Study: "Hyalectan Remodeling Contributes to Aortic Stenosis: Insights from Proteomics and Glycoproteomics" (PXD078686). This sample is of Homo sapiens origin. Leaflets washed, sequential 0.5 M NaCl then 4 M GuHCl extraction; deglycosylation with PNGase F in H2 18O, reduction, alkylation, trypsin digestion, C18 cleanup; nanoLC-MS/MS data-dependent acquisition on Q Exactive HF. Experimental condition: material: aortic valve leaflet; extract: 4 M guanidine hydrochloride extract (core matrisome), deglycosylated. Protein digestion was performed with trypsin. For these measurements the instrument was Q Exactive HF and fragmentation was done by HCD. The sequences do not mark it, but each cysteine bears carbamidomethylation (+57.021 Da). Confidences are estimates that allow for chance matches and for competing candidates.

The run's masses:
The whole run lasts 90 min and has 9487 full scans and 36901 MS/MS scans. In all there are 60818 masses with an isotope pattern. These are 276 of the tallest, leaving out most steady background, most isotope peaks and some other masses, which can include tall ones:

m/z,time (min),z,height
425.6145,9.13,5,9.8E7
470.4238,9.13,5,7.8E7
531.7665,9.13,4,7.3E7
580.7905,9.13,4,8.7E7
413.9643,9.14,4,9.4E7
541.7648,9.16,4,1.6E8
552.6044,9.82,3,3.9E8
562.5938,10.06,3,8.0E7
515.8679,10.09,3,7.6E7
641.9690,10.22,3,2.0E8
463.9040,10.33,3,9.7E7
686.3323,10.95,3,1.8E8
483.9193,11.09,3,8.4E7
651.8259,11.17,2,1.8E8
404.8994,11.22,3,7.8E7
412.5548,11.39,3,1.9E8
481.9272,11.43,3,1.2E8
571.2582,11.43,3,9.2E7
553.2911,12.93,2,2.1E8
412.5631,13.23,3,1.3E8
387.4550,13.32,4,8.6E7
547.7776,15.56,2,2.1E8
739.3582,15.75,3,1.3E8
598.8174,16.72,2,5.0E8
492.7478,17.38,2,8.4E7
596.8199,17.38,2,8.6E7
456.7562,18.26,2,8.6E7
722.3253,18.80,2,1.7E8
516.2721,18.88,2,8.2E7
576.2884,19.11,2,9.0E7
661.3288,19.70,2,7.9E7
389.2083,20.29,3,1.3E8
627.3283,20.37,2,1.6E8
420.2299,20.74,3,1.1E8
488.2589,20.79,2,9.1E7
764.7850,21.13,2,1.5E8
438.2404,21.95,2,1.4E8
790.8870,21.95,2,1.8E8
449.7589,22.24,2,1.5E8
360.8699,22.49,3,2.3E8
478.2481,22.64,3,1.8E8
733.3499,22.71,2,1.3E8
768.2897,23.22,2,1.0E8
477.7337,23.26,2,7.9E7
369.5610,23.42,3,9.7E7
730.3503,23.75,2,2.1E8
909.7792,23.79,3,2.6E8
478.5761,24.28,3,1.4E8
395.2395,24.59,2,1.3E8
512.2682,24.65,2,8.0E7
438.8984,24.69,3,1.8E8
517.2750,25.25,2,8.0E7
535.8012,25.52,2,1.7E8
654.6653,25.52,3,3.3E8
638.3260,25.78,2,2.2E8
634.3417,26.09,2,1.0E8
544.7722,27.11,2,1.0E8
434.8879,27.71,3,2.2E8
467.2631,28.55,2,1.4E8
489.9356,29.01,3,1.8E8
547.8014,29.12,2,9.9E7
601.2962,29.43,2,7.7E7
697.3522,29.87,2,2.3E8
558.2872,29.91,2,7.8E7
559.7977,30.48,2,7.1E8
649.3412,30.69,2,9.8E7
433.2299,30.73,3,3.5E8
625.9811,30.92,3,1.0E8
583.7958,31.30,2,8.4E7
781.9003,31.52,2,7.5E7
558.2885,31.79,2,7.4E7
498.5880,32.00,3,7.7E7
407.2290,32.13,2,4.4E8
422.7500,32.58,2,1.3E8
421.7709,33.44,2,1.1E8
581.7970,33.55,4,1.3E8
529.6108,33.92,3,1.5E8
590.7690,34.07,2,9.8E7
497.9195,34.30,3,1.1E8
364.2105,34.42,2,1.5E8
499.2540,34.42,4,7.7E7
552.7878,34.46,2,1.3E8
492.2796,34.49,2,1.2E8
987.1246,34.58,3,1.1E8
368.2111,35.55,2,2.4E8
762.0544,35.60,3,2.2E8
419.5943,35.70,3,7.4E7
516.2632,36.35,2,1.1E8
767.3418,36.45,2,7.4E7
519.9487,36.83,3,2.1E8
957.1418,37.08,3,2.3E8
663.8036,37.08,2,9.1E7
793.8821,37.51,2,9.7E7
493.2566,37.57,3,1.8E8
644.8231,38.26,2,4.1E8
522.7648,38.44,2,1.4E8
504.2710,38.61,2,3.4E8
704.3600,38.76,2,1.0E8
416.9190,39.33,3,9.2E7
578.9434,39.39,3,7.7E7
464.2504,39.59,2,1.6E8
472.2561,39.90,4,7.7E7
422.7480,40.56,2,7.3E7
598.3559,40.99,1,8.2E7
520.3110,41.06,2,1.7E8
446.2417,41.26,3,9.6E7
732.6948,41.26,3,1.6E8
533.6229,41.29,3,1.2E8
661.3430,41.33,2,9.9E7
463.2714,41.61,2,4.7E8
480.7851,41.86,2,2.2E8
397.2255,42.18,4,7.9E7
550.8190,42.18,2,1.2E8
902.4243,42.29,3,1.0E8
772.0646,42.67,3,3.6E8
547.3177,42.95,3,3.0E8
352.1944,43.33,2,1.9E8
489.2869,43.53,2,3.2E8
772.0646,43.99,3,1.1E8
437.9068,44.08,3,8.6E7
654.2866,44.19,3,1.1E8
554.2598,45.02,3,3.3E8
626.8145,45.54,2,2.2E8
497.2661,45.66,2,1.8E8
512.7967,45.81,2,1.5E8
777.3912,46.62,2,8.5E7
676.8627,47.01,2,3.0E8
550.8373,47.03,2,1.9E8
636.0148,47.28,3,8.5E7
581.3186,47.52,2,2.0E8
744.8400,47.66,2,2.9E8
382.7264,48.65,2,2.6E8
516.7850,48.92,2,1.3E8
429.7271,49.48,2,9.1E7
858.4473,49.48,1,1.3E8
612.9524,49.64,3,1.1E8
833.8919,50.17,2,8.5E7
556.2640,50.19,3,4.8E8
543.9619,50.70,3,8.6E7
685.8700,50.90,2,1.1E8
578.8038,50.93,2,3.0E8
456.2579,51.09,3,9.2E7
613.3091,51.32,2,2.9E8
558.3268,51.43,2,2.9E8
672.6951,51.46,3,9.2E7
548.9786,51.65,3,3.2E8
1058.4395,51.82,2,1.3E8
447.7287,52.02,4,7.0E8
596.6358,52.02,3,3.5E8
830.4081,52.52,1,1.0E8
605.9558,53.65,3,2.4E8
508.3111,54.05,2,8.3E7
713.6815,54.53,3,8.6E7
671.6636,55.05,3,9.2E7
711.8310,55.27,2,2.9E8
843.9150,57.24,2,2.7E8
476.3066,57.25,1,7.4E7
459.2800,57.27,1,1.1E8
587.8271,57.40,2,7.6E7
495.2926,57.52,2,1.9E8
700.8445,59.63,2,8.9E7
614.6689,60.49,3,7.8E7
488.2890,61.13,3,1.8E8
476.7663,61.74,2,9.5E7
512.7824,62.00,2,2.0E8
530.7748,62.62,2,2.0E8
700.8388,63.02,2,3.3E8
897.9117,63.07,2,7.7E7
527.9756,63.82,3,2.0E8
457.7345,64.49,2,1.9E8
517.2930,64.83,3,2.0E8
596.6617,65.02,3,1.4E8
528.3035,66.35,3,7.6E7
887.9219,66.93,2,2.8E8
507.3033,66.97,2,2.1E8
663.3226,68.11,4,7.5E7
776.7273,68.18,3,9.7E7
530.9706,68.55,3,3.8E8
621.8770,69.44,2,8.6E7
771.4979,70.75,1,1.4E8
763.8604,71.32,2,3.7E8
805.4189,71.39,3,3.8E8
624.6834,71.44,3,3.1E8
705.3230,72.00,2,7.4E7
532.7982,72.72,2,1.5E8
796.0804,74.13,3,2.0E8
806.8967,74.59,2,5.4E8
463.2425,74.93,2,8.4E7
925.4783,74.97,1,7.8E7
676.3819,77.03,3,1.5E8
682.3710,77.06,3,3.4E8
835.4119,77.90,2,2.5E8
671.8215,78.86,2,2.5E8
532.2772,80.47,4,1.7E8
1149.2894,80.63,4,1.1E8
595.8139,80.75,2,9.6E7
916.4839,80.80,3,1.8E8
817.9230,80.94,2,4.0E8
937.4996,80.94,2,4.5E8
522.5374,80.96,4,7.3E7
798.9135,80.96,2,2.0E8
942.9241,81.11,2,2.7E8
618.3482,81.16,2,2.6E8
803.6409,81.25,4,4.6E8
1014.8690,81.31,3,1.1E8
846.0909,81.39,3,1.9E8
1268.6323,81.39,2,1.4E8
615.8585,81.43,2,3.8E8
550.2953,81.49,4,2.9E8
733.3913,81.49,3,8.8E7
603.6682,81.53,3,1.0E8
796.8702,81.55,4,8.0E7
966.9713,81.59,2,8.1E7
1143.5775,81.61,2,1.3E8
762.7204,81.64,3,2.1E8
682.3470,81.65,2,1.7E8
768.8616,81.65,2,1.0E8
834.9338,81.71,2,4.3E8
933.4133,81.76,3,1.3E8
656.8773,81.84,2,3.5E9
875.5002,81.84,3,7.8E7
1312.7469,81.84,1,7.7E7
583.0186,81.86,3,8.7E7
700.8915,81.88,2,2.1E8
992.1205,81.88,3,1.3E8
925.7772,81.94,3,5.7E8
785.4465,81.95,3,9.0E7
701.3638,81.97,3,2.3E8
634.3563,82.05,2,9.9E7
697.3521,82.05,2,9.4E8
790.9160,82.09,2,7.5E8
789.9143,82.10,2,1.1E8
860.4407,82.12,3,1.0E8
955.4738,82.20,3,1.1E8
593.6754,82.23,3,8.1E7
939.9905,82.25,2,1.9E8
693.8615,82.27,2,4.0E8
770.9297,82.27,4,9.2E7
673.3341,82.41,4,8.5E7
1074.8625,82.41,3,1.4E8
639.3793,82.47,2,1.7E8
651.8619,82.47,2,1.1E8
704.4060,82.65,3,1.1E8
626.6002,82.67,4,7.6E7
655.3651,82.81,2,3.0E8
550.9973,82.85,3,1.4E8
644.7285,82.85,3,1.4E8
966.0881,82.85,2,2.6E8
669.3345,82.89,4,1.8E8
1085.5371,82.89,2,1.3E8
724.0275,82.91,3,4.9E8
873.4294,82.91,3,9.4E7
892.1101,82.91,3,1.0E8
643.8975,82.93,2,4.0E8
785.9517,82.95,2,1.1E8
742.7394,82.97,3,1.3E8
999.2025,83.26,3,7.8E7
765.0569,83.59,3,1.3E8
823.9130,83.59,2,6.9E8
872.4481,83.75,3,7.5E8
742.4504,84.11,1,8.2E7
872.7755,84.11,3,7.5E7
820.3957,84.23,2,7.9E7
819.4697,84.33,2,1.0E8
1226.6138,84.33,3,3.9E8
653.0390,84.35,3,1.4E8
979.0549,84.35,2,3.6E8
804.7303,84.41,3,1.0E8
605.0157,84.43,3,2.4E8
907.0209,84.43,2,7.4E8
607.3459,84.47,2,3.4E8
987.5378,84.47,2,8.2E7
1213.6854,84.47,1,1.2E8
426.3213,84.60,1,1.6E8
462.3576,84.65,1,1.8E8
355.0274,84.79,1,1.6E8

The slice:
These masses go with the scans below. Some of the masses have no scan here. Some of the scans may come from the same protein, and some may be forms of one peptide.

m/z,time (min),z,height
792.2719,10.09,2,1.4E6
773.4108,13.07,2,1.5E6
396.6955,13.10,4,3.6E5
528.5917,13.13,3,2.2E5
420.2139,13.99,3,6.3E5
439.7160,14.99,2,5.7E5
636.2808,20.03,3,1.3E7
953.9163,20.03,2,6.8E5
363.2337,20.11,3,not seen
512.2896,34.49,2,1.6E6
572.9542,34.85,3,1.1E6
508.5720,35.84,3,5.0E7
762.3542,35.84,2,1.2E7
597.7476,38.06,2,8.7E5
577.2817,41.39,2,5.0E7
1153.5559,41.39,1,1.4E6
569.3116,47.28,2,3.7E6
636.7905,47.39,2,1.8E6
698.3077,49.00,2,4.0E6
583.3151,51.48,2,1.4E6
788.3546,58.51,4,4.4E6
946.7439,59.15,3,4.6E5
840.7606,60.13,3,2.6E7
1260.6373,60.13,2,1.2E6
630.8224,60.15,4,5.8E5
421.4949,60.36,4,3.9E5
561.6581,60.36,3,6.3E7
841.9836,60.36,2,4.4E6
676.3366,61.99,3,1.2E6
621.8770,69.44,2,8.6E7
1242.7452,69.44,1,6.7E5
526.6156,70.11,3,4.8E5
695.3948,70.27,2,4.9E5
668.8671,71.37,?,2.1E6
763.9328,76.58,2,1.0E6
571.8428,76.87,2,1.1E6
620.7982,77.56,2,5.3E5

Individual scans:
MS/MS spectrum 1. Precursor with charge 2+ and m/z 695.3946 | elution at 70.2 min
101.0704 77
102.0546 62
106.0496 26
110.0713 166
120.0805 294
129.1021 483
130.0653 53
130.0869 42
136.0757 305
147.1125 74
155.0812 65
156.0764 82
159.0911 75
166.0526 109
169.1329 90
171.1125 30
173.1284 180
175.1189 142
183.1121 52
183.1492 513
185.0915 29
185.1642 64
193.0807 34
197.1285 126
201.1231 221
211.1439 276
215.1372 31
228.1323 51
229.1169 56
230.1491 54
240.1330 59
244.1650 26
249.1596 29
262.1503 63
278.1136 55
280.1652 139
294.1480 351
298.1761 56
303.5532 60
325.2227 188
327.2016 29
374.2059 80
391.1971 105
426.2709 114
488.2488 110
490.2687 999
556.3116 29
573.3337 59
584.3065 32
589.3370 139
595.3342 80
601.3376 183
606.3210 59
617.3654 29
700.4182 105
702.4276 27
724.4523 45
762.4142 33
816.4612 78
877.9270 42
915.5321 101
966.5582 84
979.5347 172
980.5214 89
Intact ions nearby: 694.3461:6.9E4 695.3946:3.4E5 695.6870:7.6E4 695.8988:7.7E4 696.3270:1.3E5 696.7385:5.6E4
Possible identities:
1. LSPIYNLVPVKM(+15.99) (98%)
From: Complement component C9 (C9, P02748)
Labelled peaks: y1-64 (102.0546), Y immonium (136.0757), y1 (166.0526), a2 (173.1284), b2-18 (183.1121), b2 (201.1231), y2-64 (230.1491), b3-18 (280.1652), y2 (294.1480), b3 (298.1761), int PVK (325.2227), int NLV (327.2016), int PIY (374.2059), int IYN (391.1971), y4-64 (426.2709), int PIYN (488.2488), y4 (490.2687), b5-18 (556.3116), y5 (589.3370), y10(2+) (595.3342), int PIYNL (601.3376), y6 (702.4276), y7 (816.4612), y8-64 (915.5321), y8 (979.5347)

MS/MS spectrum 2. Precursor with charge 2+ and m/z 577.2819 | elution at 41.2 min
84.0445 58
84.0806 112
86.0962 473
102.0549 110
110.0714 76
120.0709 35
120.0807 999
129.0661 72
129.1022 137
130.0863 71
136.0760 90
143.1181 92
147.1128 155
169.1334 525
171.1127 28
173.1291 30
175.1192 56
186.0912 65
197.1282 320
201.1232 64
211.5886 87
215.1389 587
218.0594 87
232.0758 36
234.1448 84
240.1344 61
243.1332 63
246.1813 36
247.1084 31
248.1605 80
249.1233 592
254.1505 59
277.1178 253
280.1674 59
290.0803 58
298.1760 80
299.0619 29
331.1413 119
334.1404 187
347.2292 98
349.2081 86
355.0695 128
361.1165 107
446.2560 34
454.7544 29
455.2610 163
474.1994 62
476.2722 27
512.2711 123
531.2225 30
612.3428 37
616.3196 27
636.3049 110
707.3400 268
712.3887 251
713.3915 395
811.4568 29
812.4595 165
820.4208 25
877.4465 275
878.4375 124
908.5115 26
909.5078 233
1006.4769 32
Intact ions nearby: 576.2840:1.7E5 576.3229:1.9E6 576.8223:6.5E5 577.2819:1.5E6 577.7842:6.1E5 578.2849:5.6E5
Possible identities:
1. FEGIACEISK (99%)
From: Complement component C9 (C9, P02748)
Labelled peaks: E-18 immonium (84.0445), K-17 immonium (84.0806), L/I immonium (86.0962), E immonium (102.0549), F immonium (120.0807), y1-18 (129.1022), y1-17 (130.0863), int GI-28 (143.1181), y1 (147.1128), int GI (171.1127), int IS-28 (173.1291), int IS (201.1232), int AC (232.0758), y2 (234.1448), a2 (249.1233), b2 (277.1178), int CE (290.0803), b3 (334.1404), y3 (347.2292), int ACE (361.1165), int IACE (474.1994), y4 (476.2722), y5 (636.3049), y6 (707.3400), y7 (820.4208), y8 (877.4465)
Probably co-isolated: EIPVTVYTTK (2+), giving b2 (243.1332), y2 (248.1605), y3 (349.2081), y4 (512.2711), y6 (712.3887), y7 (811.4568), y8 (908.5115)

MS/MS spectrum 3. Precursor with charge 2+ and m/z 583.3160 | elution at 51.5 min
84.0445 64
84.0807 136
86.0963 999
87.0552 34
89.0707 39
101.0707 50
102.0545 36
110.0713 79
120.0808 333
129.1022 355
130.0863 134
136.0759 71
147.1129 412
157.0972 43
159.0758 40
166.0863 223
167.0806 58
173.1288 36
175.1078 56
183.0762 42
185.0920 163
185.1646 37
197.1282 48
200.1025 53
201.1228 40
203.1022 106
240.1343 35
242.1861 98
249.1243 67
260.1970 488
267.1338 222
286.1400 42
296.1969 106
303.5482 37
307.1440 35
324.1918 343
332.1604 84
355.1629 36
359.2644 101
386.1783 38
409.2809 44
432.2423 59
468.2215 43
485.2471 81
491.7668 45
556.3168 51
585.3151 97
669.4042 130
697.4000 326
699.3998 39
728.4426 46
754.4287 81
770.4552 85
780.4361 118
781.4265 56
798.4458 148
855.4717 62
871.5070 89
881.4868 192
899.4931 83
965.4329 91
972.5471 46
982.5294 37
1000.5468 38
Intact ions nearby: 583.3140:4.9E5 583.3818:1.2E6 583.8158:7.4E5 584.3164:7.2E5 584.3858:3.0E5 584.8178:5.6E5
Possible identities:
1. NRDVVLTTTF (99%)
From: Complement component C9 (C9, P02748)
Labelled peaks: L/I immonium (86.0963), a1 (87.0552), F immonium (120.0808), y1 (166.0863), int TT-28 (175.1078), int TT-18 (185.0920), int TT (203.1022), y2-18 (249.1243), y2 (267.1338), b3 (386.1783), b4-17 (468.2215), b4 (485.2471), b9-18(2+) (491.7668), a6 (669.4042), b6 (697.4000), a7 (770.4552), b7-17 (781.4265), b7 (798.4458), b8-18 (881.4868), b8 (899.4931), a9 (972.5471), b9-18 (982.5294), b9 (1000.5468)

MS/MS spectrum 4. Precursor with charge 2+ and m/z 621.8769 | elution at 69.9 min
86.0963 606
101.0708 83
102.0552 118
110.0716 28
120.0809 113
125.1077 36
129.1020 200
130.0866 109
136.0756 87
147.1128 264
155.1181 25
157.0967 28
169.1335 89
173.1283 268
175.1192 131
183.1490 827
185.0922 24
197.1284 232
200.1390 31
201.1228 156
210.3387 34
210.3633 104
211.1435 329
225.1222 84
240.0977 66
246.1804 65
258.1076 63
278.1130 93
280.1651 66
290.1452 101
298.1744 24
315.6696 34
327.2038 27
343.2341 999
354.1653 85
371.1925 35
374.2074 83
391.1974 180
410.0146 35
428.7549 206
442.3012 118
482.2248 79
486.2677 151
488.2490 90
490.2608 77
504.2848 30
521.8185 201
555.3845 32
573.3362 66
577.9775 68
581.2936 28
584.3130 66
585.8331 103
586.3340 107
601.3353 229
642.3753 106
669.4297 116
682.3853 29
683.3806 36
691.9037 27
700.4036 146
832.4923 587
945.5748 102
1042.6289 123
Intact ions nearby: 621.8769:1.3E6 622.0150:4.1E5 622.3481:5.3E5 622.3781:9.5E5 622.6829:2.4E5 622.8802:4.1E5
Compared with scan 1, this peptide measures about 147.04 Da lighter. Recurring here: that scan's b2 and b3. Shifted by that mass: scan 1's y2 to 147.1128 (y1 here), y4 to 343.2341 (y3 here), y5 to 442.3012 (y4 here), y6 to 555.3845 (y5 here), y7 to 669.4297 (y6 here).
Possible identities:
1. LSPIYNLVPVK (99%)
From: Complement component C9 (C9, P02748)
Labelled peaks: L/I immonium (86.0963), y1-18 (129.1020), y1-17 (130.0866), Y immonium (136.0756), y1 (147.1128), int SP-28 (157.0967), int VP-28 (169.1335), a2 (173.1283), int PI-28 (183.1490), int SP (185.0922), int VP (197.1284), b2 (201.1228), int PI (211.1435), y2 (246.1804), int YN (278.1130), b3-18 (280.1651), b3 (298.1744), int NLV (327.2038), y3 (343.2341), int PIY (374.2074), int IYN (391.1974), y4 (442.3012), int PIYN (488.2490), int IYNL (504.2848), y9(2+) (521.8185), y5 (555.3845), int PIYNL (601.3353), y6 (669.4297), int PIYNLV (700.4036), y7 (832.4923), y8 (945.5748), y9 (1042.6289)

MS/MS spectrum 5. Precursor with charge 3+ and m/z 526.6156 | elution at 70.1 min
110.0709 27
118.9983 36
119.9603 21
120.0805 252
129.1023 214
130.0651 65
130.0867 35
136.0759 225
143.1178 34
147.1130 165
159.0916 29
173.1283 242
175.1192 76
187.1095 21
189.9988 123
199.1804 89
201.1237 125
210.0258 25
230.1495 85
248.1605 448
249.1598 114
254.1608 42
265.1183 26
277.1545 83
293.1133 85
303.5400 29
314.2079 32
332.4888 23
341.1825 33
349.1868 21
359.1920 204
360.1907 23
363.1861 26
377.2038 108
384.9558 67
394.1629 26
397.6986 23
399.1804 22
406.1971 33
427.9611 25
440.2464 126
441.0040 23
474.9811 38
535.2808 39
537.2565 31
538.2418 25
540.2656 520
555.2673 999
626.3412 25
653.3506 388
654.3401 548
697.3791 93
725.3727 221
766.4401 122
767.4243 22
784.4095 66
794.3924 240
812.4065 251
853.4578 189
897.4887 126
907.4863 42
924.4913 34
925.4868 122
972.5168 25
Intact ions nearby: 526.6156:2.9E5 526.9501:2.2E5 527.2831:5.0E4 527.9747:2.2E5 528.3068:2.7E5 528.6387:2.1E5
Possible identities:
1. RPWN(+0.98)VASLIYETK (99%)
From: Complement component C9 (C9, P02748)
Labelled peaks: y1-18 (129.1023), y1-17 (130.0867), Y immonium (136.0759), y1 (147.1130), W immonium (159.0916), int SL-28 (173.1283), int SL (201.1237), y2-18 (230.1495), y2 (248.1605), int IY-28 (249.1598), b2 (254.1608), int YE-28 (265.1183), int IY (277.1545), int YE (293.1133), int SLI (314.2079), y3-18 (359.1920), b6(2+) (363.1861), y3 (377.2038), int YET (394.1629), b7-18(2+) (397.6986), int IYE (406.1971), b3 (440.2464), b4-18 (537.2565), b4-17 (538.2418), y4 (540.2656), b4 (555.2673), a5 (626.3412), y5 (653.3506), b5 (654.3401), a6 (697.3791), b6 (725.3727), y6 (766.4401), a7 (784.4095), b7-18 (794.3924), b7 (812.4065), y7 (853.4578), a8 (897.4887), b8-18 (907.4863), b8 (925.4868)

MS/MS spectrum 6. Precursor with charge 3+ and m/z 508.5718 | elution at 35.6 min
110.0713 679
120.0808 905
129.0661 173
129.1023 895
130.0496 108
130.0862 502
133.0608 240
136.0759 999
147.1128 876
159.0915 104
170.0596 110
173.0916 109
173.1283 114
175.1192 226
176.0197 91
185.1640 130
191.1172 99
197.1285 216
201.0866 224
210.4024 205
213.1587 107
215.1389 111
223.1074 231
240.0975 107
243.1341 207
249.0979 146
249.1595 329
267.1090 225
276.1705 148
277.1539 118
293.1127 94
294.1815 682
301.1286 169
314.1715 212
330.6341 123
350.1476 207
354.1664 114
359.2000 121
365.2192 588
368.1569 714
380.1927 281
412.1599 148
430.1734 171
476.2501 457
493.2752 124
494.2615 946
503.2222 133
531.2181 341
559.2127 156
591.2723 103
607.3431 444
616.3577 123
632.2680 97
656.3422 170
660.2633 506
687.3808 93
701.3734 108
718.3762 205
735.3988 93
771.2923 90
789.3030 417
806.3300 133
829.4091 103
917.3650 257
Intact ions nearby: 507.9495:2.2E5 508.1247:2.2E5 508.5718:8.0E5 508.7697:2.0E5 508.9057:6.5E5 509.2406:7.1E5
Possible identities:
1. TEHYEEQIEAFK (99%)
From: Complement component C9 (C9, P02748)
Labelled peaks: H immonium (110.0713), F immonium (120.0808), y1-18 (129.1023), y1-17 (130.0862), Y immonium (136.0759), y1 (147.1128), int EA-28 (173.0916), int EA (201.0866), int IE-28 (215.1389), int IE (243.1341), int EH-18 (249.0979), int EH (267.1090), y2-18 (276.1705), y2-17 (277.1539), int YE (293.1127), y2 (294.1815), int HY (301.1286), int IEA (314.1715), b5(2+) (330.6341), b3-18 (350.1476), y6-18(2+) (359.2000), y3 (365.2192), b3 (368.1569), int EHY-18 (412.1599), int EHY (430.1734), y4-18 (476.2501), y4 (494.2615), a4 (503.2222), b4 (531.2181), int EHYE (559.2127), y5 (607.3431), a5 (632.2680), b5 (660.2633), y6-17 (718.3762), y6 (735.3988), b6-18 (771.2923), b6 (789.3030), b7 (917.3650)

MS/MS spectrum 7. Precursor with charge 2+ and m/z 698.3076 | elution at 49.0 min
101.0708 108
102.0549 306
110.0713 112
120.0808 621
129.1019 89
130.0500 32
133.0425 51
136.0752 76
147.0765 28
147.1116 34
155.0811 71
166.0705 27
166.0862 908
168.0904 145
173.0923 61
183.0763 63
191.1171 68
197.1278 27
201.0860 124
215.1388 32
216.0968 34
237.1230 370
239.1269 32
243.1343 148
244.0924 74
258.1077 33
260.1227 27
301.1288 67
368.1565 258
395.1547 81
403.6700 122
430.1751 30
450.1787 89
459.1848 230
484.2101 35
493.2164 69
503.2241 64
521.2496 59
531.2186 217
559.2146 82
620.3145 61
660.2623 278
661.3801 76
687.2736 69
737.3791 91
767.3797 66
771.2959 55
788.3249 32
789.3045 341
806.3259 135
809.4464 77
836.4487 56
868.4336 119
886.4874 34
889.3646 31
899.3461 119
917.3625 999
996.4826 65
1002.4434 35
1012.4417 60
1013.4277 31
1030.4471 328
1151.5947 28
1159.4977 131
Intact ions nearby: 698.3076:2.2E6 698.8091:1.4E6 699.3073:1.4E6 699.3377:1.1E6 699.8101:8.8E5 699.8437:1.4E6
Relative to scan 6, the neutral mass is about 128.09 Da lighter. The peaks in common include scan 6's b3, b4, b5, b6 and b7. Shifted by that mass: that scan's y2 to 166.0862 (y1 here), y3 to 237.1230 (y2 here).
Possible identities:
1. TEHYEEQIEAF (99%)
From: Complement component C9 (C9, P02748)
Labelled peaks: Q immonium (101.0708), E immonium (102.0549), H immonium (110.0713), F immonium (120.0808), Y immonium (136.0752), y1 (166.0862), int EA-28 (173.0923), int EA-18 (183.0763), int EA (201.0860), int IE-28 (215.1388), y2 (237.1230), int IE (243.1343), int EQ (258.1077), int HY (301.1288), b3 (368.1565), b6(2+) (395.1547), int EHY (430.1751), b7-18(2+) (450.1787), b7(2+) (459.1848), a4 (503.2241), b4 (531.2186), int EHYE (559.2146), b5 (660.2623), b6-18 (771.2959), b6 (789.3045), a7 (889.3646), b7-18 (899.3461), b7 (917.3625), b8-18 (1012.4417), b8-17 (1013.4277), b8 (1030.4471), b9 (1159.4977)

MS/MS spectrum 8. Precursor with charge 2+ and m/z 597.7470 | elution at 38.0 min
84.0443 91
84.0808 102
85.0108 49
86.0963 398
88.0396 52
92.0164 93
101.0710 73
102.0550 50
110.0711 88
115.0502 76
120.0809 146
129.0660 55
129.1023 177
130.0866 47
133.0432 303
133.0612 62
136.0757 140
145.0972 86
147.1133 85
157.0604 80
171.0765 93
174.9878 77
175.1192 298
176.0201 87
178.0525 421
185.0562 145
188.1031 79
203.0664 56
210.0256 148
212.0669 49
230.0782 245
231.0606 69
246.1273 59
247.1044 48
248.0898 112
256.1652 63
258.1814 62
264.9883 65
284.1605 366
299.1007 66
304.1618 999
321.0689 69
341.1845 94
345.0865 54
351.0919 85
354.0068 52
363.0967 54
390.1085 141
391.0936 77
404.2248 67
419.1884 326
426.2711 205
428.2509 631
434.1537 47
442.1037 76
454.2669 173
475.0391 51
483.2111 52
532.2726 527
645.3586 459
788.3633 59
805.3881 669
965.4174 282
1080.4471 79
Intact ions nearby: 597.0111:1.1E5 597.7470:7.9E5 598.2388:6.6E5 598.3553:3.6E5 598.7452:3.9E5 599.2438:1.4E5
Possible identities:
1. DNCCILDER (99%)
From: Fibrinogen gamma chain (FGG, P02679)
Labelled peaks: E-18 immonium (84.0443), L/I immonium (86.0963), a1 (88.0396), E immonium (102.0550), C(cam) immonium (133.0432), y1 (175.1192), b2-18 (212.0669), b2 (230.0782), y2 (304.1618), int CC (321.0689), b3 (390.1085), y3 (419.1884), int CCI (434.1537), y7(2+) (483.2111), y4 (532.2726), y5 (645.3586), y6-17 (788.3633), y6 (805.3881), y7 (965.4174)

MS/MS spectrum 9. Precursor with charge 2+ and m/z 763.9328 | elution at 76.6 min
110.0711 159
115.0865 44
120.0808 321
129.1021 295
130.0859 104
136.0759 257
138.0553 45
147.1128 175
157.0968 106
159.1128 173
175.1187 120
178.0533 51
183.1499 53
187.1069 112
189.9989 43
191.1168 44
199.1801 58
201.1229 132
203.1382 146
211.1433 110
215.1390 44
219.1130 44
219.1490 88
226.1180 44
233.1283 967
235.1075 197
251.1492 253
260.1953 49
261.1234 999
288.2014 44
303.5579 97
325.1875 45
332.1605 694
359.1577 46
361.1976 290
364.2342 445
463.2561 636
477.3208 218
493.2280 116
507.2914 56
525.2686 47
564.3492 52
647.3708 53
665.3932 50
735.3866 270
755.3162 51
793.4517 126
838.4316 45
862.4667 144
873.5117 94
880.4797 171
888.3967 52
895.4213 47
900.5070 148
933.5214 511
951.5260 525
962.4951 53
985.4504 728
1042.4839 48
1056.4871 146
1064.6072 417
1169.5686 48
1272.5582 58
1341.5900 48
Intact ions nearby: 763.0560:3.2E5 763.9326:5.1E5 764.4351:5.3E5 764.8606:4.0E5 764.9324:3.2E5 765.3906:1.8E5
Possible identities:
1. IHLISTQSAIPYAL (99%)
From: Fibrinogen gamma chain (FGG, P02679)
Labelled peaks: H immonium (110.0711), Y immonium (136.0759), y2 (203.1382), b2 (251.1492), int PYA (332.1605), b3 (364.2342), y4 (463.2561), b4 (477.3208), b5 (564.3492), y6 (647.3708), b6 (665.3932), b7 (793.4517), y8 (862.4667), b8 (880.4797), b9-18 (933.5214), b9 (951.5260), b10 (1064.6072)

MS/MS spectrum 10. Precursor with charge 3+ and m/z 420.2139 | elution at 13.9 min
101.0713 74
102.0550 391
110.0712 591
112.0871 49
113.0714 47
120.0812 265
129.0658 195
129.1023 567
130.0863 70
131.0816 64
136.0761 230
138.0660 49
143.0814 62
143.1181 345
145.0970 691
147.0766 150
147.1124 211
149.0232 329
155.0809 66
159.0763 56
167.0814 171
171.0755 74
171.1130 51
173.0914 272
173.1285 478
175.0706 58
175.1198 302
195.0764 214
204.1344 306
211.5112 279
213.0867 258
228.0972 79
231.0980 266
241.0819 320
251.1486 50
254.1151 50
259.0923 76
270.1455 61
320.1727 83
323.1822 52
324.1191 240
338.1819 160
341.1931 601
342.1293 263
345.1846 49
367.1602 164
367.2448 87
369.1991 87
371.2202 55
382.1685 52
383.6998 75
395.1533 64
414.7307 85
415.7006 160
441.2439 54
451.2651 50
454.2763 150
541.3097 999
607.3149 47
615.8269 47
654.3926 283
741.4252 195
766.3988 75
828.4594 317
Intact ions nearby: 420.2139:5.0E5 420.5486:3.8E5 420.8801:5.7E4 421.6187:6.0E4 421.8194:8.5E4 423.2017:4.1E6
Possible identities:
1. EETASSISLHGK (99%)
From: Complement component C9 (C9, P02748)
Labelled peaks: a1 (102.0550), H immonium (110.0712), y1-18 (129.1023), y1-17 (130.0863), int AS-28 (131.0816), int TA-28 (145.0970), int SS-28 (147.0766), y1 (147.1124), int TA-18 (155.0809), int AS (159.0763), int TA (173.0914), int SS (175.0706), y2 (204.1344), a2 (231.0980), b2-18 (241.0819), int LH (251.1486), b2 (259.0923), int SLH-18 (320.1727), y3-18 (323.1822), int SLH (338.1819), y3 (341.1931), b3-18 (342.1293), y7(2+) (371.2202), y8(2+) (414.7307), y9-18(2+) (441.2439), int ISLH (451.2651), y4 (454.2763), y5 (541.3097), y6 (654.3926), y7 (741.4252), y8 (828.4594)

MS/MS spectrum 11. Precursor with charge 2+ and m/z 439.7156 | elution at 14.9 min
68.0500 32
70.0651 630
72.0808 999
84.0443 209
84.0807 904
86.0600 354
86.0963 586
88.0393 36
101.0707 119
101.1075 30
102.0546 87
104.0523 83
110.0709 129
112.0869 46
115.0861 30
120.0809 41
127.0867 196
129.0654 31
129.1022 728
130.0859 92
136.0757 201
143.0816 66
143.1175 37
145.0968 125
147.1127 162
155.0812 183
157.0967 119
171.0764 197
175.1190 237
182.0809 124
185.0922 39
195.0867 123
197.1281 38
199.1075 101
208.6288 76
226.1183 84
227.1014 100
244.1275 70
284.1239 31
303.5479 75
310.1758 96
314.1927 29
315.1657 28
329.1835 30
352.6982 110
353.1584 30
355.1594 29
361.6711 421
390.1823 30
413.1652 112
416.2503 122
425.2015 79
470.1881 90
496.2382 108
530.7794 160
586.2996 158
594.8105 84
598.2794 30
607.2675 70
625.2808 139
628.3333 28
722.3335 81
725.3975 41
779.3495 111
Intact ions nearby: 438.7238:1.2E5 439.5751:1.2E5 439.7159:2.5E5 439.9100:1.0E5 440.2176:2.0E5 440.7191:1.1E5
Possible identities:
1. VGPEADKY (99%)
From: Fibrinogen gamma chain (FGG, P02679)
Labelled peaks: P immonium (70.0651), V immonium (72.0808), E-18 immonium (84.0443), K-17 immonium (84.0807), D immonium (88.0393), K immonium (101.1075), E immonium (102.0546), int GP-28 (127.0867), a2 (129.1022), Y immonium (136.0757), int GP (155.0812), b2 (157.0967), y1 (182.0809), int PE-28 (199.1075), int PE (227.1014), int DK (244.1275), int GPE (284.1239), y2 (310.1758), int ADK (315.1657), y6-17(2+) (353.1584), int GPEA (355.1594), y6(2+) (361.6711), y7(2+) (390.1823), int PEAD (413.1652), y3 (425.2015), y4 (496.2382), y5-18 (607.2675), y5 (625.2808), y6 (722.3335), y7 (779.3495)

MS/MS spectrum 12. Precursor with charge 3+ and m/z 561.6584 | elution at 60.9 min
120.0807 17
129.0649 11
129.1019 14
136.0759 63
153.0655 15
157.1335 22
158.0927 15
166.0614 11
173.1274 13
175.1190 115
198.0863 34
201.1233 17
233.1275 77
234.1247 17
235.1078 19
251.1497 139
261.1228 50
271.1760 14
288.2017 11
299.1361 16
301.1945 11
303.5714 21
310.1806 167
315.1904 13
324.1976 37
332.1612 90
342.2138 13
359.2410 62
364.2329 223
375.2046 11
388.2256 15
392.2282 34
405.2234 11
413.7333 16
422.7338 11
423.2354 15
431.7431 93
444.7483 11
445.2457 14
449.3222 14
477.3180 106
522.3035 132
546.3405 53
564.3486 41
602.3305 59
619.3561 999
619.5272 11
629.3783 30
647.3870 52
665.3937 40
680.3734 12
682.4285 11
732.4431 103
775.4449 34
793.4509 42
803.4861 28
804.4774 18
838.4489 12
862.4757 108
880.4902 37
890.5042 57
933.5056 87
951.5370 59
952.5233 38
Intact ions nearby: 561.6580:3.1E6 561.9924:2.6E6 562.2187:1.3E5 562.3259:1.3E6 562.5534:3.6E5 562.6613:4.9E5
Compared with scan 9, the neutral mass is about 156.10 Da heavier. Shared peaks include that scan's b2, b3, b4, b5, b6, b7, b8 and b9. Shifted by that mass: that scan's y2 to 359.2410 (y3 here), y4 to 619.3561 (y5 here), y6 to 803.4861 (y7 here).
Possible identities:
1. IHLISTQSAIPYALR (99%)
From: Fibrinogen gamma chain (FGG, P02679)
Labelled peaks: Y immonium (136.0759), y1-17 (158.0927), int IS-28 (173.1274), y1 (175.1190), int IS (201.1233), int PY-28 (233.1275), int YA (235.1078), b2 (251.1497), int PY (261.1228), y2-17 (271.1760), y2 (288.2017), y5(2+) (310.1806), b6-18(2+) (324.1976), int PYA (332.1612), y3-17 (342.2138), y3 (359.2410), b3 (364.2329), b7-18(2+) (388.2256), b8-18(2+) (431.7431), int AIPY (445.2457), a4 (449.3222), b4 (477.3180), y4 (522.3035), b5-18 (546.3405), b5 (564.3486), y5-17 (602.3305), y5 (619.3561), b6-18 (647.3870), b6 (665.3937), y6 (732.4431), b7-18 (775.4449), b7 (793.4509), y7 (803.4861), b8-18 (862.4757), b8 (880.4902), y8 (890.5042), b9-18 (933.5056), b9 (951.5370)

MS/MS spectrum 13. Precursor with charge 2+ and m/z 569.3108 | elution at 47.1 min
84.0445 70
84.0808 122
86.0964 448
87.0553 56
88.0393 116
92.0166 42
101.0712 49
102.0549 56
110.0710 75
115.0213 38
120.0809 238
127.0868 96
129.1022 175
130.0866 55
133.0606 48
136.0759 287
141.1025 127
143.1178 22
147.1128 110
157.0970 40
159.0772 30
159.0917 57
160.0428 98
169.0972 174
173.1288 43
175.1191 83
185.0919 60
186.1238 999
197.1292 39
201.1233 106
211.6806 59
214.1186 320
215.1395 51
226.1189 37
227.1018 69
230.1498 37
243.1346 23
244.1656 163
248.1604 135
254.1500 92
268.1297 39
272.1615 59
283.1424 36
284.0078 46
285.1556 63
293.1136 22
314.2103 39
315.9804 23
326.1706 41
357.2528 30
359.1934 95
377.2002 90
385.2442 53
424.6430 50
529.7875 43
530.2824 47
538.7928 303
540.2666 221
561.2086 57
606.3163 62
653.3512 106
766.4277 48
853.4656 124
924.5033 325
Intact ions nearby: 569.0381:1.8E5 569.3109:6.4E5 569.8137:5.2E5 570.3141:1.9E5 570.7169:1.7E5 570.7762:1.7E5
Against scan 5, this peptide measures about 440.22 Da lighter. Shared peaks include that scan's y1, y2, y3, y4, y5, y6 and y7. Moved by the same mass: that scan's b5 to 214.1186 (b2 here), b6 to 285.1556 (b3 here).
Possible identities:
1. NVASLIYETK (99%)
From: Complement component C9 (C9, P02748)
Labelled peaks: E-18 immonium (84.0445), K-17 immonium (84.0808), L/I immonium (86.0964), a1 (87.0553), E immonium (102.0549), y1-18 (129.1022), y1-17 (130.0866), Y immonium (136.0759), y1 (147.1128), int AS (159.0772), int SL-28 (173.1288), a2 (186.1238), int SL (201.1233), b2 (214.1186), y2-18 (230.1498), y2 (248.1604), int ASL-18 (254.1500), b3-17 (268.1297), int ASL (272.1615), b3 (285.1556), int YE (293.1136), y3-18 (359.1934), y3 (377.2002), int ASLI (385.2442), y4 (540.2666), y5 (653.3512), y6 (766.4277), y7 (853.4656), y8 (924.5033)

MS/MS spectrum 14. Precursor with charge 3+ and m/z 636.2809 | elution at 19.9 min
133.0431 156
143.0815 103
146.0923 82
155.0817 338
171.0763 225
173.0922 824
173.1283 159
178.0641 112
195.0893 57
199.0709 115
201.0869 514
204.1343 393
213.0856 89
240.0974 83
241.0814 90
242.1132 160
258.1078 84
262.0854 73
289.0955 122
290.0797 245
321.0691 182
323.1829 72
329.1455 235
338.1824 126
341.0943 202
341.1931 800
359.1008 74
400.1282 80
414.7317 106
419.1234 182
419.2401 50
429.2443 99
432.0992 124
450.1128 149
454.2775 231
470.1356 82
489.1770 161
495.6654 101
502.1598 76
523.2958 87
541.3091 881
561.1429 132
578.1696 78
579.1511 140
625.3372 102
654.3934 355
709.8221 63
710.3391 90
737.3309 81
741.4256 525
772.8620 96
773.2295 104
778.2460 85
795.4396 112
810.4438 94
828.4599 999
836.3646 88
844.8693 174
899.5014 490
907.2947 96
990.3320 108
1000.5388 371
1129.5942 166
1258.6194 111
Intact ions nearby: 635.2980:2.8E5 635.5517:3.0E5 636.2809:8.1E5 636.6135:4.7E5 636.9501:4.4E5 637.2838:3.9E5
Relative to scan 10, this peptide measures about 648.20 Da heavier. Recurring here: scan 10's y2, y3, y4, y5, y6, y7, y8 and y8(2+). Moved by the same mass: scan 10's b2 to 907.2947 (b7 here).
Possible identities:
1. AEQCCEETASSISLHGK (99%)
From: Complement component C9 (C9, P02748)
Labelled peaks: C(cam) immonium (133.0431), a2 (173.0922), int HG (195.0893), b2 (201.0869), y2 (204.1343), int EQ-18 (240.0974), int EQ (258.1078), int CE-28 (262.0854), int QC (289.0955), int CE (290.0797), int CC (321.0691), y3-18 (323.1829), b3 (329.1455), int SLH (338.1824), y3 (341.1931), y8(2+) (414.7317), int CEE (419.1234), int CCE-18 (432.0992), int CCE (450.1128), y4 (454.2775), b4 (489.1770), y5-18 (523.2958), y5 (541.3091), int EQCC (578.1696), int CCEE (579.1511), y6 (654.3934), y7 (741.4256), b6 (778.2460), y8-18 (810.4438), y8 (828.4599), y15-18(2+) (844.8693), y9 (899.5014), b7 (907.2947), b8-18 (990.3320), y10 (1000.5388), y11 (1129.5942), y12 (1258.6194)

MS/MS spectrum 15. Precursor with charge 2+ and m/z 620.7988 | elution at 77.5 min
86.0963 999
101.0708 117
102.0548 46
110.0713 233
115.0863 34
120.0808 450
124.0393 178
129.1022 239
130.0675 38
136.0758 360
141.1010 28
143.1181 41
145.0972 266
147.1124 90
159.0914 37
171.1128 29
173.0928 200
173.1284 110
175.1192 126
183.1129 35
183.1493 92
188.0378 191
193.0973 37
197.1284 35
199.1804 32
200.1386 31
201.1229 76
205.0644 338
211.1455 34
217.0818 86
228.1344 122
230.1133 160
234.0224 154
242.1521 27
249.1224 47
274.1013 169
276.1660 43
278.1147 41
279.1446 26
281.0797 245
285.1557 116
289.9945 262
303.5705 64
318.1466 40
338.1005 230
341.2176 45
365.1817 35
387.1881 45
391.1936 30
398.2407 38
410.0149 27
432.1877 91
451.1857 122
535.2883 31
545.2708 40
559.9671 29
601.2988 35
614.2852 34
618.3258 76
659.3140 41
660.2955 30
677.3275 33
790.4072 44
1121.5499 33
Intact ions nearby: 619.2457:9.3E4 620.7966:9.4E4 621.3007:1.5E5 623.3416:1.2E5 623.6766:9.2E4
Possible identities:
1. TAGYGINILGM(+15.99)D (99%)
From: Complement component C9 (C9, P02748)
Labelled peaks: L/I immonium (86.0963), Y immonium (136.0758), int GI-28 (143.1181), a2 (145.0972), int GI (171.1128), b2 (173.0928), int IN-28 (200.1386), int GM(+15.99) (205.0644), y2-64 (217.0818), int IN (228.1344), b3 (230.1133), y3-64 (274.1013), int GYG (278.1147), y2 (281.0797), int GIN (285.1557), int LGM(+15.99) (318.1466), y3 (338.1005), int INI (341.2176), y4-64 (387.1881), int GINI (398.2407), b5-18 (432.1877), y4 (451.1857), b6-18 (545.2708), b7-18 (659.3140), b7-17 (660.2955), b7 (677.3275), b8 (790.4072)

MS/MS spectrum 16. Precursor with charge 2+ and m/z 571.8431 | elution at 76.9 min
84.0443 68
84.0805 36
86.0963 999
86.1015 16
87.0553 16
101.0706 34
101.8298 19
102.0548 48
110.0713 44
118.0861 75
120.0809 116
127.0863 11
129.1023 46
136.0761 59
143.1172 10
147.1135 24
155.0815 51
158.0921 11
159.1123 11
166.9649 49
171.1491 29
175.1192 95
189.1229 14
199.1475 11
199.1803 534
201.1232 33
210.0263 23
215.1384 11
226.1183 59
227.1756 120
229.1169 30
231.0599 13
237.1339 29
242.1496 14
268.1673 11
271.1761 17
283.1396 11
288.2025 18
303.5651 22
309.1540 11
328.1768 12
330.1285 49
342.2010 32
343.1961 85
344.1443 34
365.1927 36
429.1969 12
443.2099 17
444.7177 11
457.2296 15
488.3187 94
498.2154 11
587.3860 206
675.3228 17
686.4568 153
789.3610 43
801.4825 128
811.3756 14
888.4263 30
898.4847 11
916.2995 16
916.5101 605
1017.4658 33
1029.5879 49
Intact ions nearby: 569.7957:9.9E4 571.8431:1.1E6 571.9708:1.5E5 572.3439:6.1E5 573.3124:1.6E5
Possible identities:
1. LIDDVVSLIR (99%)
From: Complement component C9 (C9, P02748)
Labelled peaks: L/I immonium (86.0963), y1-17 (158.0921), y1 (175.1192), a2 (199.1803), int SL (201.1232), b2 (227.1756), int ID (229.1169), int DD (231.0599), y2-17 (271.1761), y2 (288.2025), int DDV (330.1285), b3 (342.2010), int IDD (344.1443), int DDVV (429.1969), int IDDV (443.2099), b4 (457.2296), y4 (488.3187), y5 (587.3860), y6 (686.4568), y7 (801.4825), y8 (916.5101), y9 (1029.5879)

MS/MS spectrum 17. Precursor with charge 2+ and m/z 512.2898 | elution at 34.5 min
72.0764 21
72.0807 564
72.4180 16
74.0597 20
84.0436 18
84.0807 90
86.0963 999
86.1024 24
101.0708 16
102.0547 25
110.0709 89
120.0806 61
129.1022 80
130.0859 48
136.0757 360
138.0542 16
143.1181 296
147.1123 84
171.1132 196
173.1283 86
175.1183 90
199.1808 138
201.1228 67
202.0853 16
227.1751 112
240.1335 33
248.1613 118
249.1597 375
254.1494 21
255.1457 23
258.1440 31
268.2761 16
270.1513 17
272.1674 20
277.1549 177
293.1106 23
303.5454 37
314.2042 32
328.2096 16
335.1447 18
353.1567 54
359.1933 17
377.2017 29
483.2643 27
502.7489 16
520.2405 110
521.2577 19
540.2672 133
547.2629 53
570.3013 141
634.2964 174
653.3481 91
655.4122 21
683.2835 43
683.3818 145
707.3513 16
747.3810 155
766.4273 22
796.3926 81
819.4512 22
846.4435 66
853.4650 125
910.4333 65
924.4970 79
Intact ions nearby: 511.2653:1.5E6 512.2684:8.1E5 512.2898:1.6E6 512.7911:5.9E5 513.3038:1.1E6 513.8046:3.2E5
Compared with scan 13, this peptide measures about 114.04 Da lighter. Shared peaks include scan 13's y1, y2, y3, y4, y5, y6, y7 and y8. Moved by the same mass: scan 13's b3 to 171.1132 (b2 here).
Possible identities:
1. VASLIYETK (99%)
From: Complement component C9 (C9, P02748)
Labelled peaks: V immonium (72.0807), T immonium (74.0597), E-18 immonium (84.0436), K-17 immonium (84.0807), L/I immonium (86.0963), E immonium (102.0547), y1-18 (129.1022), y1-17 (130.0859), Y immonium (136.0757), a2 (143.1181), y1 (147.1123), b2 (171.1132), int SL-28 (173.1283), int LI-28 (199.1808), int SL (201.1228), int LI (227.1751), b3-18 (240.1335), y2 (248.1613), int IY-28 (249.1597), b3 (258.1440), int IY (277.1549), int YE (293.1106), int SLI (314.2042), y3-18 (359.1933), y3 (377.2017), y4 (540.2672), y5 (653.3481), y6 (766.4273), y7 (853.4650), y8 (924.4970)

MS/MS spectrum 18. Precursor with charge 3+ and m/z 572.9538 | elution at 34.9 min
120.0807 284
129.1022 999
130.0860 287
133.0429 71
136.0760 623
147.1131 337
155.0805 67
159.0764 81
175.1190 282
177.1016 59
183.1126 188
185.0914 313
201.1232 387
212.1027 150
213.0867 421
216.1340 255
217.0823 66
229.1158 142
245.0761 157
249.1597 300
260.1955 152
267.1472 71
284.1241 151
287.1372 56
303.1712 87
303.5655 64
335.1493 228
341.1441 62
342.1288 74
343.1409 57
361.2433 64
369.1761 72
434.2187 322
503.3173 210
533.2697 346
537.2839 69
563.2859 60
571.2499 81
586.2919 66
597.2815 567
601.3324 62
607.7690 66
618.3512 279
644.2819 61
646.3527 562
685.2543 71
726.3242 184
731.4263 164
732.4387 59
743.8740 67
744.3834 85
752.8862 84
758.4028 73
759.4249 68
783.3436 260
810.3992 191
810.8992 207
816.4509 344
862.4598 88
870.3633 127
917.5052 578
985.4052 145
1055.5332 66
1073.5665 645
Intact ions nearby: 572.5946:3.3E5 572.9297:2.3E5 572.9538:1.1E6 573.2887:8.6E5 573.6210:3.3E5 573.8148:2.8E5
Possible identities:
1. PDESSKPNMIDAATLK (99%)
From: Fibrinogen gamma chain (FGG, P02679)
Labelled peaks: y1-18 (129.1022), y1-17 (130.0860), y1 (147.1131), a2 (185.0914), b2 (213.0867), y2 (260.1955), b3 (342.1288), int PNM (343.1409), y3 (361.2433), y5 (503.3173), y10(2+) (537.2839), int PNMID (571.2499), y11(2+) (601.3324), b11(2+) (607.7690), y6 (618.3512), b6 (644.2819), y7 (731.4263), y14-18(2+) (743.8740), y14(2+) (752.8862), y15(2+) (810.3992), y15(2+) M+1 (810.8992), y8 (862.4598), y10 (1073.5665)

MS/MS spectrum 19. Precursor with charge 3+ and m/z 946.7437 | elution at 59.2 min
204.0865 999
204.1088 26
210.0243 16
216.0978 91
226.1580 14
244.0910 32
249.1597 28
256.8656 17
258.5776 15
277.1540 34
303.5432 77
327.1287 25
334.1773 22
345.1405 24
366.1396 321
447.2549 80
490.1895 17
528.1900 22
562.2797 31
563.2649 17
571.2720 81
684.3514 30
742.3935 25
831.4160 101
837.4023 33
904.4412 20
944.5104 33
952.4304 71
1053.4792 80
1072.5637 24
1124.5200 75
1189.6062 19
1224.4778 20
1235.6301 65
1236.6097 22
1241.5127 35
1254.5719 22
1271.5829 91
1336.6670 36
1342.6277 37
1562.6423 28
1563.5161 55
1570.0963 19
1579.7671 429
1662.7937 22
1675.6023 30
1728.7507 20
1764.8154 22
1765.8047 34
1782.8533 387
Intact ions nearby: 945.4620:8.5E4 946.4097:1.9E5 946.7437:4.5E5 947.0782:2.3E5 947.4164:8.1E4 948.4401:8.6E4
Possible identities:
1. N(+1257.45)ETYQLFLSYSSK selected as M+1 (90%)
From: Complement component C9 (C9, P02748)
Labelled peaks: HexNAc oxonium (204.0865), a2 (216.0978), b2 (244.0910), b3-18 (327.1287), b3 (345.1405), HexHexNAc oxonium (366.1396), b4-18 (490.1895), Hex2HexNAc oxonium (528.1900), y5 (571.2720), y6 (684.3514), y7 (831.4160), y8 (944.5104), y9 (1072.5637), y10 (1235.6301), y11 (1336.6670), Y0 (1579.7671), Y1 (1782.8533)

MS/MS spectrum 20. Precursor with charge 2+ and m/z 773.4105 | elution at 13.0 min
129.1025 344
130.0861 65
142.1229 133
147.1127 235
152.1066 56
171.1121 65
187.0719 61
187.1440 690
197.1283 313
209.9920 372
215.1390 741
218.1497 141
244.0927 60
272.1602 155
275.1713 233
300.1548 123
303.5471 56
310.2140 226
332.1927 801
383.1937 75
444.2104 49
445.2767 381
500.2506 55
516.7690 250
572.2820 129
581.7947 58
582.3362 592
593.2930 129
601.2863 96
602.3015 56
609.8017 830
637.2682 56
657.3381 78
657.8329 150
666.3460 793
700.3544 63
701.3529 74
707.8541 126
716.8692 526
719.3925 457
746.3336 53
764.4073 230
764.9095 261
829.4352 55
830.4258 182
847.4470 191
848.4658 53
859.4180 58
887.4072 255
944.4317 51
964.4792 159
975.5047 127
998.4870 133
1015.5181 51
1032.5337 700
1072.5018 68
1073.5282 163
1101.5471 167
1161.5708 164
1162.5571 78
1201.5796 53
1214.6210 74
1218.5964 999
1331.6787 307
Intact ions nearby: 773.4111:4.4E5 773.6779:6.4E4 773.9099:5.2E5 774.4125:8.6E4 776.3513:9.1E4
Possible identities:
1. LTIGEGQQHHLGGAK (99%)
From: Fibrinogen gamma chain (FGG, P02679)
Labelled peaks: y1-18 (129.1025), y1-17 (130.0861), y1 (147.1127), int IG (171.1121), int GE (187.0719), a2 (187.1440), b2-18 (197.1283), b2 (215.1390), y2 (218.1497), int GEG (244.0927), int TIG (272.1602), y3 (275.1713), int IGE (300.1548), b3-18 (310.2140), y4 (332.1927), y5 (445.2767), y10(2+) (516.7690), y11-18(2+) (572.2820), y6 (582.3362), y12-17(2+) (601.2863), y12(2+) (609.8017), y13-18(2+) (657.3381), y13-17(2+) (657.8329), y13(2+) (666.3460), b14(2+) (700.3544), y14-18(2+) (707.8541), y14(2+) (716.8692), y7 (719.3925), precursor-18(2+) (764.4073), precursor-18(2+) M+1 (764.9095), y8-17 (830.4258), y8 (847.4470), b9 (964.4792), y9 (975.5047), y10 (1032.5337), b10 (1101.5471), y11 (1161.5708), y12-17 (1201.5796), b11 (1214.6210), y12 (1218.5964), y13 (1331.6787)

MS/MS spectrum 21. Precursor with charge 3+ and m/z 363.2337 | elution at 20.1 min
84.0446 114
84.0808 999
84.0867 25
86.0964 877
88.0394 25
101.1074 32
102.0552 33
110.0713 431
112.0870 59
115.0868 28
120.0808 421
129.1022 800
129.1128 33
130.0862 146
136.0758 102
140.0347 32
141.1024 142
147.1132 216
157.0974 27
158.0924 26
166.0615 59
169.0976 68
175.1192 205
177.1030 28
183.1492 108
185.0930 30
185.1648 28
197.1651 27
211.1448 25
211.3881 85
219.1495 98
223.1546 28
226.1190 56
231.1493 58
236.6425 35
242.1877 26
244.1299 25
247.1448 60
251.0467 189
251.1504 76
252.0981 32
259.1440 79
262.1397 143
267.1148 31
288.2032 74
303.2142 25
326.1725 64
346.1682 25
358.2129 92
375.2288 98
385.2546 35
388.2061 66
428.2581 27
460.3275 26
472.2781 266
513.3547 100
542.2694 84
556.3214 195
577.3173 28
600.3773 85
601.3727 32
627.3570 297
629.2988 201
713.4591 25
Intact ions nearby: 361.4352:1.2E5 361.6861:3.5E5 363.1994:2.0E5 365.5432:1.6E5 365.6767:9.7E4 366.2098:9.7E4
Possible identities:
1. KFVIKPIDK (99%)
From: Moesin (MSN, P26038) (or a close relative)
Labelled peaks: K-17 immonium (84.0808), L/I immonium (86.0964), D immonium (88.0394), a1 (101.1074), F immonium (120.0808), y1-18 (129.1022), y1-17 (130.0862), y1 (147.1132), y4(2+) (236.6425), y2-18 (244.1299), b2-17 (259.1440), y2 (262.1397), int PID (326.1725), b3-17 (358.2129), y3 (375.2288), y4 (472.2781), y5 (600.3773)

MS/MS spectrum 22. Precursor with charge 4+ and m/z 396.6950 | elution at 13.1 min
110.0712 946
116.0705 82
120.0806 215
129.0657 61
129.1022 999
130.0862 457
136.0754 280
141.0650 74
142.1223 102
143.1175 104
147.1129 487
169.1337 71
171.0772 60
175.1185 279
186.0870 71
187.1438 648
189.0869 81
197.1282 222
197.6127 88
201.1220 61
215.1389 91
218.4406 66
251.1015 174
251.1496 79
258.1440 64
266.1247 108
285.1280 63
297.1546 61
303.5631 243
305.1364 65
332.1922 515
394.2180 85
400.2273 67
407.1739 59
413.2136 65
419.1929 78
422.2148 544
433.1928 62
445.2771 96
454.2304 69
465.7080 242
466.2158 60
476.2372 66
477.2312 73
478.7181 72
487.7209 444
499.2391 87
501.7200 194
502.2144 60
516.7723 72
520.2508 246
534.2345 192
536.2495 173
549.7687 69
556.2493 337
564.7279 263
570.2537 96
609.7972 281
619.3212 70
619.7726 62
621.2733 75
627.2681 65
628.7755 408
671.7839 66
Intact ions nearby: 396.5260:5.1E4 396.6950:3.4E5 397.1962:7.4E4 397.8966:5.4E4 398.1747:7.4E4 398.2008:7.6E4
Compared with scan 20, the neutral mass is about 37.94 Da heavier. Recurring here: that scan's b2, y1, y4, y5 and y10(2+). Moved by the same mass, divided by the ion's charge: that scan's y12(2+) to 628.7755.
Possible identities:
1. LTIGEGQQHHLGGAK with a calcium ion in place of two protons (+37.947 Da) (unlocalised) (90%)
From: Fibrinogen gamma chain (FGG, P02679)
Labelled peaks: H immonium (110.0712), y1-18 (129.1022), y1-17 (130.0862), y1 (147.1129), int GGA (186.0870), a2 (187.1438), b2-18 (197.1282), y2-17 (201.1220), b2 (215.1389), y3-17 (258.1440), y4 (332.1922), y5 (445.2771), b9(2+) (501.7200), y10(2+) (516.7723), b10(2+) (570.2537), y12-18(2+) (619.7726), y12(2+) (628.7755)

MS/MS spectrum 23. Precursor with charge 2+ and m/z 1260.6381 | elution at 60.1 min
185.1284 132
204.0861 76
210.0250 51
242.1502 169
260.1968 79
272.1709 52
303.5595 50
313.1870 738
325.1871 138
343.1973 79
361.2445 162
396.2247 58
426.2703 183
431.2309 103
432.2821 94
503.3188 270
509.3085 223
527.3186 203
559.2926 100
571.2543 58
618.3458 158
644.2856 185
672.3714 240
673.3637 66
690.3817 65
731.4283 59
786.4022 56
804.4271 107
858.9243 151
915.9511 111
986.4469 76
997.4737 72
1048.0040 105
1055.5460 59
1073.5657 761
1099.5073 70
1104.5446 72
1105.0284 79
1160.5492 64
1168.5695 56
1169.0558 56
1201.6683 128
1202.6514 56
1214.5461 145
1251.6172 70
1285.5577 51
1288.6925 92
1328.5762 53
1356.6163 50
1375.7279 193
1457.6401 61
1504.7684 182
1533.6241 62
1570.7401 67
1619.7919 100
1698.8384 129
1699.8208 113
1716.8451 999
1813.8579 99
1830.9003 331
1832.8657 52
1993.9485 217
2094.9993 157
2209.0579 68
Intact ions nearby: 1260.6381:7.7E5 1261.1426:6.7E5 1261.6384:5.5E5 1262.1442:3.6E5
Relative to scan 18, the neutral mass is about 803.42 Da heavier. The peaks in common include scan 18's y2, y3, y5, y6, y7 and y10.
Possible identities:
1. AIQLTYNPDESSKPNMIDAATLK (99%)
From: Fibrinogen gamma chain (FGG, P02679)
Labelled peaks: b2 (185.1284), int IQ (242.1502), y2 (260.1968), b3 (313.1870), int QLT-18 (325.1871), int QLT (343.1973), y3 (361.2445), b4 (426.2703), y4 (432.2821), y5 (503.3188), b5-18 (509.3085), b5 (527.3186), int PNMID (571.2543), y6 (618.3458), int PDESSK (644.2856), b6-18 (672.3714), b6 (690.3817), y7 (731.4283), b7 (804.4271), y16(2+) (858.9243), y17(2+) (915.9511), y18(2+) (997.4737), y19(2+) (1048.0040), y10-18 (1055.5460), y10 (1073.5657), y20(2+) (1104.5446), y21(2+) (1168.5695), y11 (1201.6683), y12 (1288.6925), y13 (1375.7279), y14 (1504.7684), y15 (1619.7919), y16-18 (1698.8384), y16-17 (1699.8208), y16 (1716.8451), y17-17 (1813.8579), y17 (1830.9003), y18 (1993.9485), y19 (2094.9993)

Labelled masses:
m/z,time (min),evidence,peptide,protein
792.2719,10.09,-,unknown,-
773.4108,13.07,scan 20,LTIGEGQQHHLGGAK,FGG
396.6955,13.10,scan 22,"LTIGEGQQHHLGGAK, carrying a calcium ion in place of two protons (+37.947 Da) at an undetermined site",FGG
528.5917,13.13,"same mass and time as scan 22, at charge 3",LTIGEGQQHHLGGAK with a calcium ion in place of two protons (+37.947 Da) (unlocalised),FGG
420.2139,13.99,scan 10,EETASSISLHGK,C9
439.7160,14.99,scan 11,VGPEADKY,FGG
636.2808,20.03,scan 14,AEQCCEETASSISLHGK,C9
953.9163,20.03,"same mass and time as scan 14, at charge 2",AEQCCEETASSISLHGK,C9
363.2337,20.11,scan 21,KFVIKPIDK,MSN (or a close relative)
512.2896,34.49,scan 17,VASLIYETK,C9
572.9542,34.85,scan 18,PDESSKPNMIDAATLK,FGG
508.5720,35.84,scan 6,TEHYEEQIEAFK,C9
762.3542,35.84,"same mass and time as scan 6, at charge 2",TEHYEEQIEAFK,C9
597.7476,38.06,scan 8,DNCCILDER,FGG
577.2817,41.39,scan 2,FEGIACEISK,C9
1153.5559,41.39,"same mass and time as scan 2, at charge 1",FEGIACEISK,C9
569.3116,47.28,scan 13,NVASLIYETK,C9
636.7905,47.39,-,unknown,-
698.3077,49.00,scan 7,TEHYEEQIEAF,C9
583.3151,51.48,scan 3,NRDVVLTTTF,C9
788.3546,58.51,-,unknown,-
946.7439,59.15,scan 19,N(+1257.45)ETYQLFLSYSSK selected as M+1,C9
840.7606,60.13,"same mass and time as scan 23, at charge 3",AIQLTYNPDESSKPNMIDAATLK,FGG
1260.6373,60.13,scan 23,AIQLTYNPDESSKPNMIDAATLK,FGG
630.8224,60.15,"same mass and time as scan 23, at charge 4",AIQLTYNPDESSKPNMIDAATLK,FGG
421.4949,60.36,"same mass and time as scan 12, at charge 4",IHLISTQSAIPYALR,FGG
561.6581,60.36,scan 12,IHLISTQSAIPYALR,FGG
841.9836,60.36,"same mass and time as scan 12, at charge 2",IHLISTQSAIPYALR,FGG
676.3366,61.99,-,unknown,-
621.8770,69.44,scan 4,LSPIYNLVPVK,C9
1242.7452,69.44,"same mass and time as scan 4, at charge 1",LSPIYNLVPVK,C9
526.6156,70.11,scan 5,RPWN(+0.98)VASLIYETK,C9
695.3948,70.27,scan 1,LSPIYNLVPVKM(+15.99),C9
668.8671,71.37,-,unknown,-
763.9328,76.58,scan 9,IHLISTQSAIPYAL,FGG
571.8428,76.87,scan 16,LIDDVVSLIR,C9
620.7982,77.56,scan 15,TAGYGINILGM(+15.99)D,C9

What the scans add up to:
- Scans 1, 2, 3, 4, 5, 6, 7, 10, 13, 14, 15, 16, 17 and 19: 14 peptides of Complement component C9 (C9, P02748). These scans cover residues 155-166, 195-207, 214-225, 251-267, 277-289, 310-319, 421-430, 473-484 and 534-543 of its 559 residues.
- Scans 8, 9, 11, 12, 18, 20, 22 and 23: 7 peptides of Fibrinogen gamma chain (FGG, P02679). These scans cover residues 32-40, 89-111, 259-273, 293-300 and 418-432 of its 453 residues.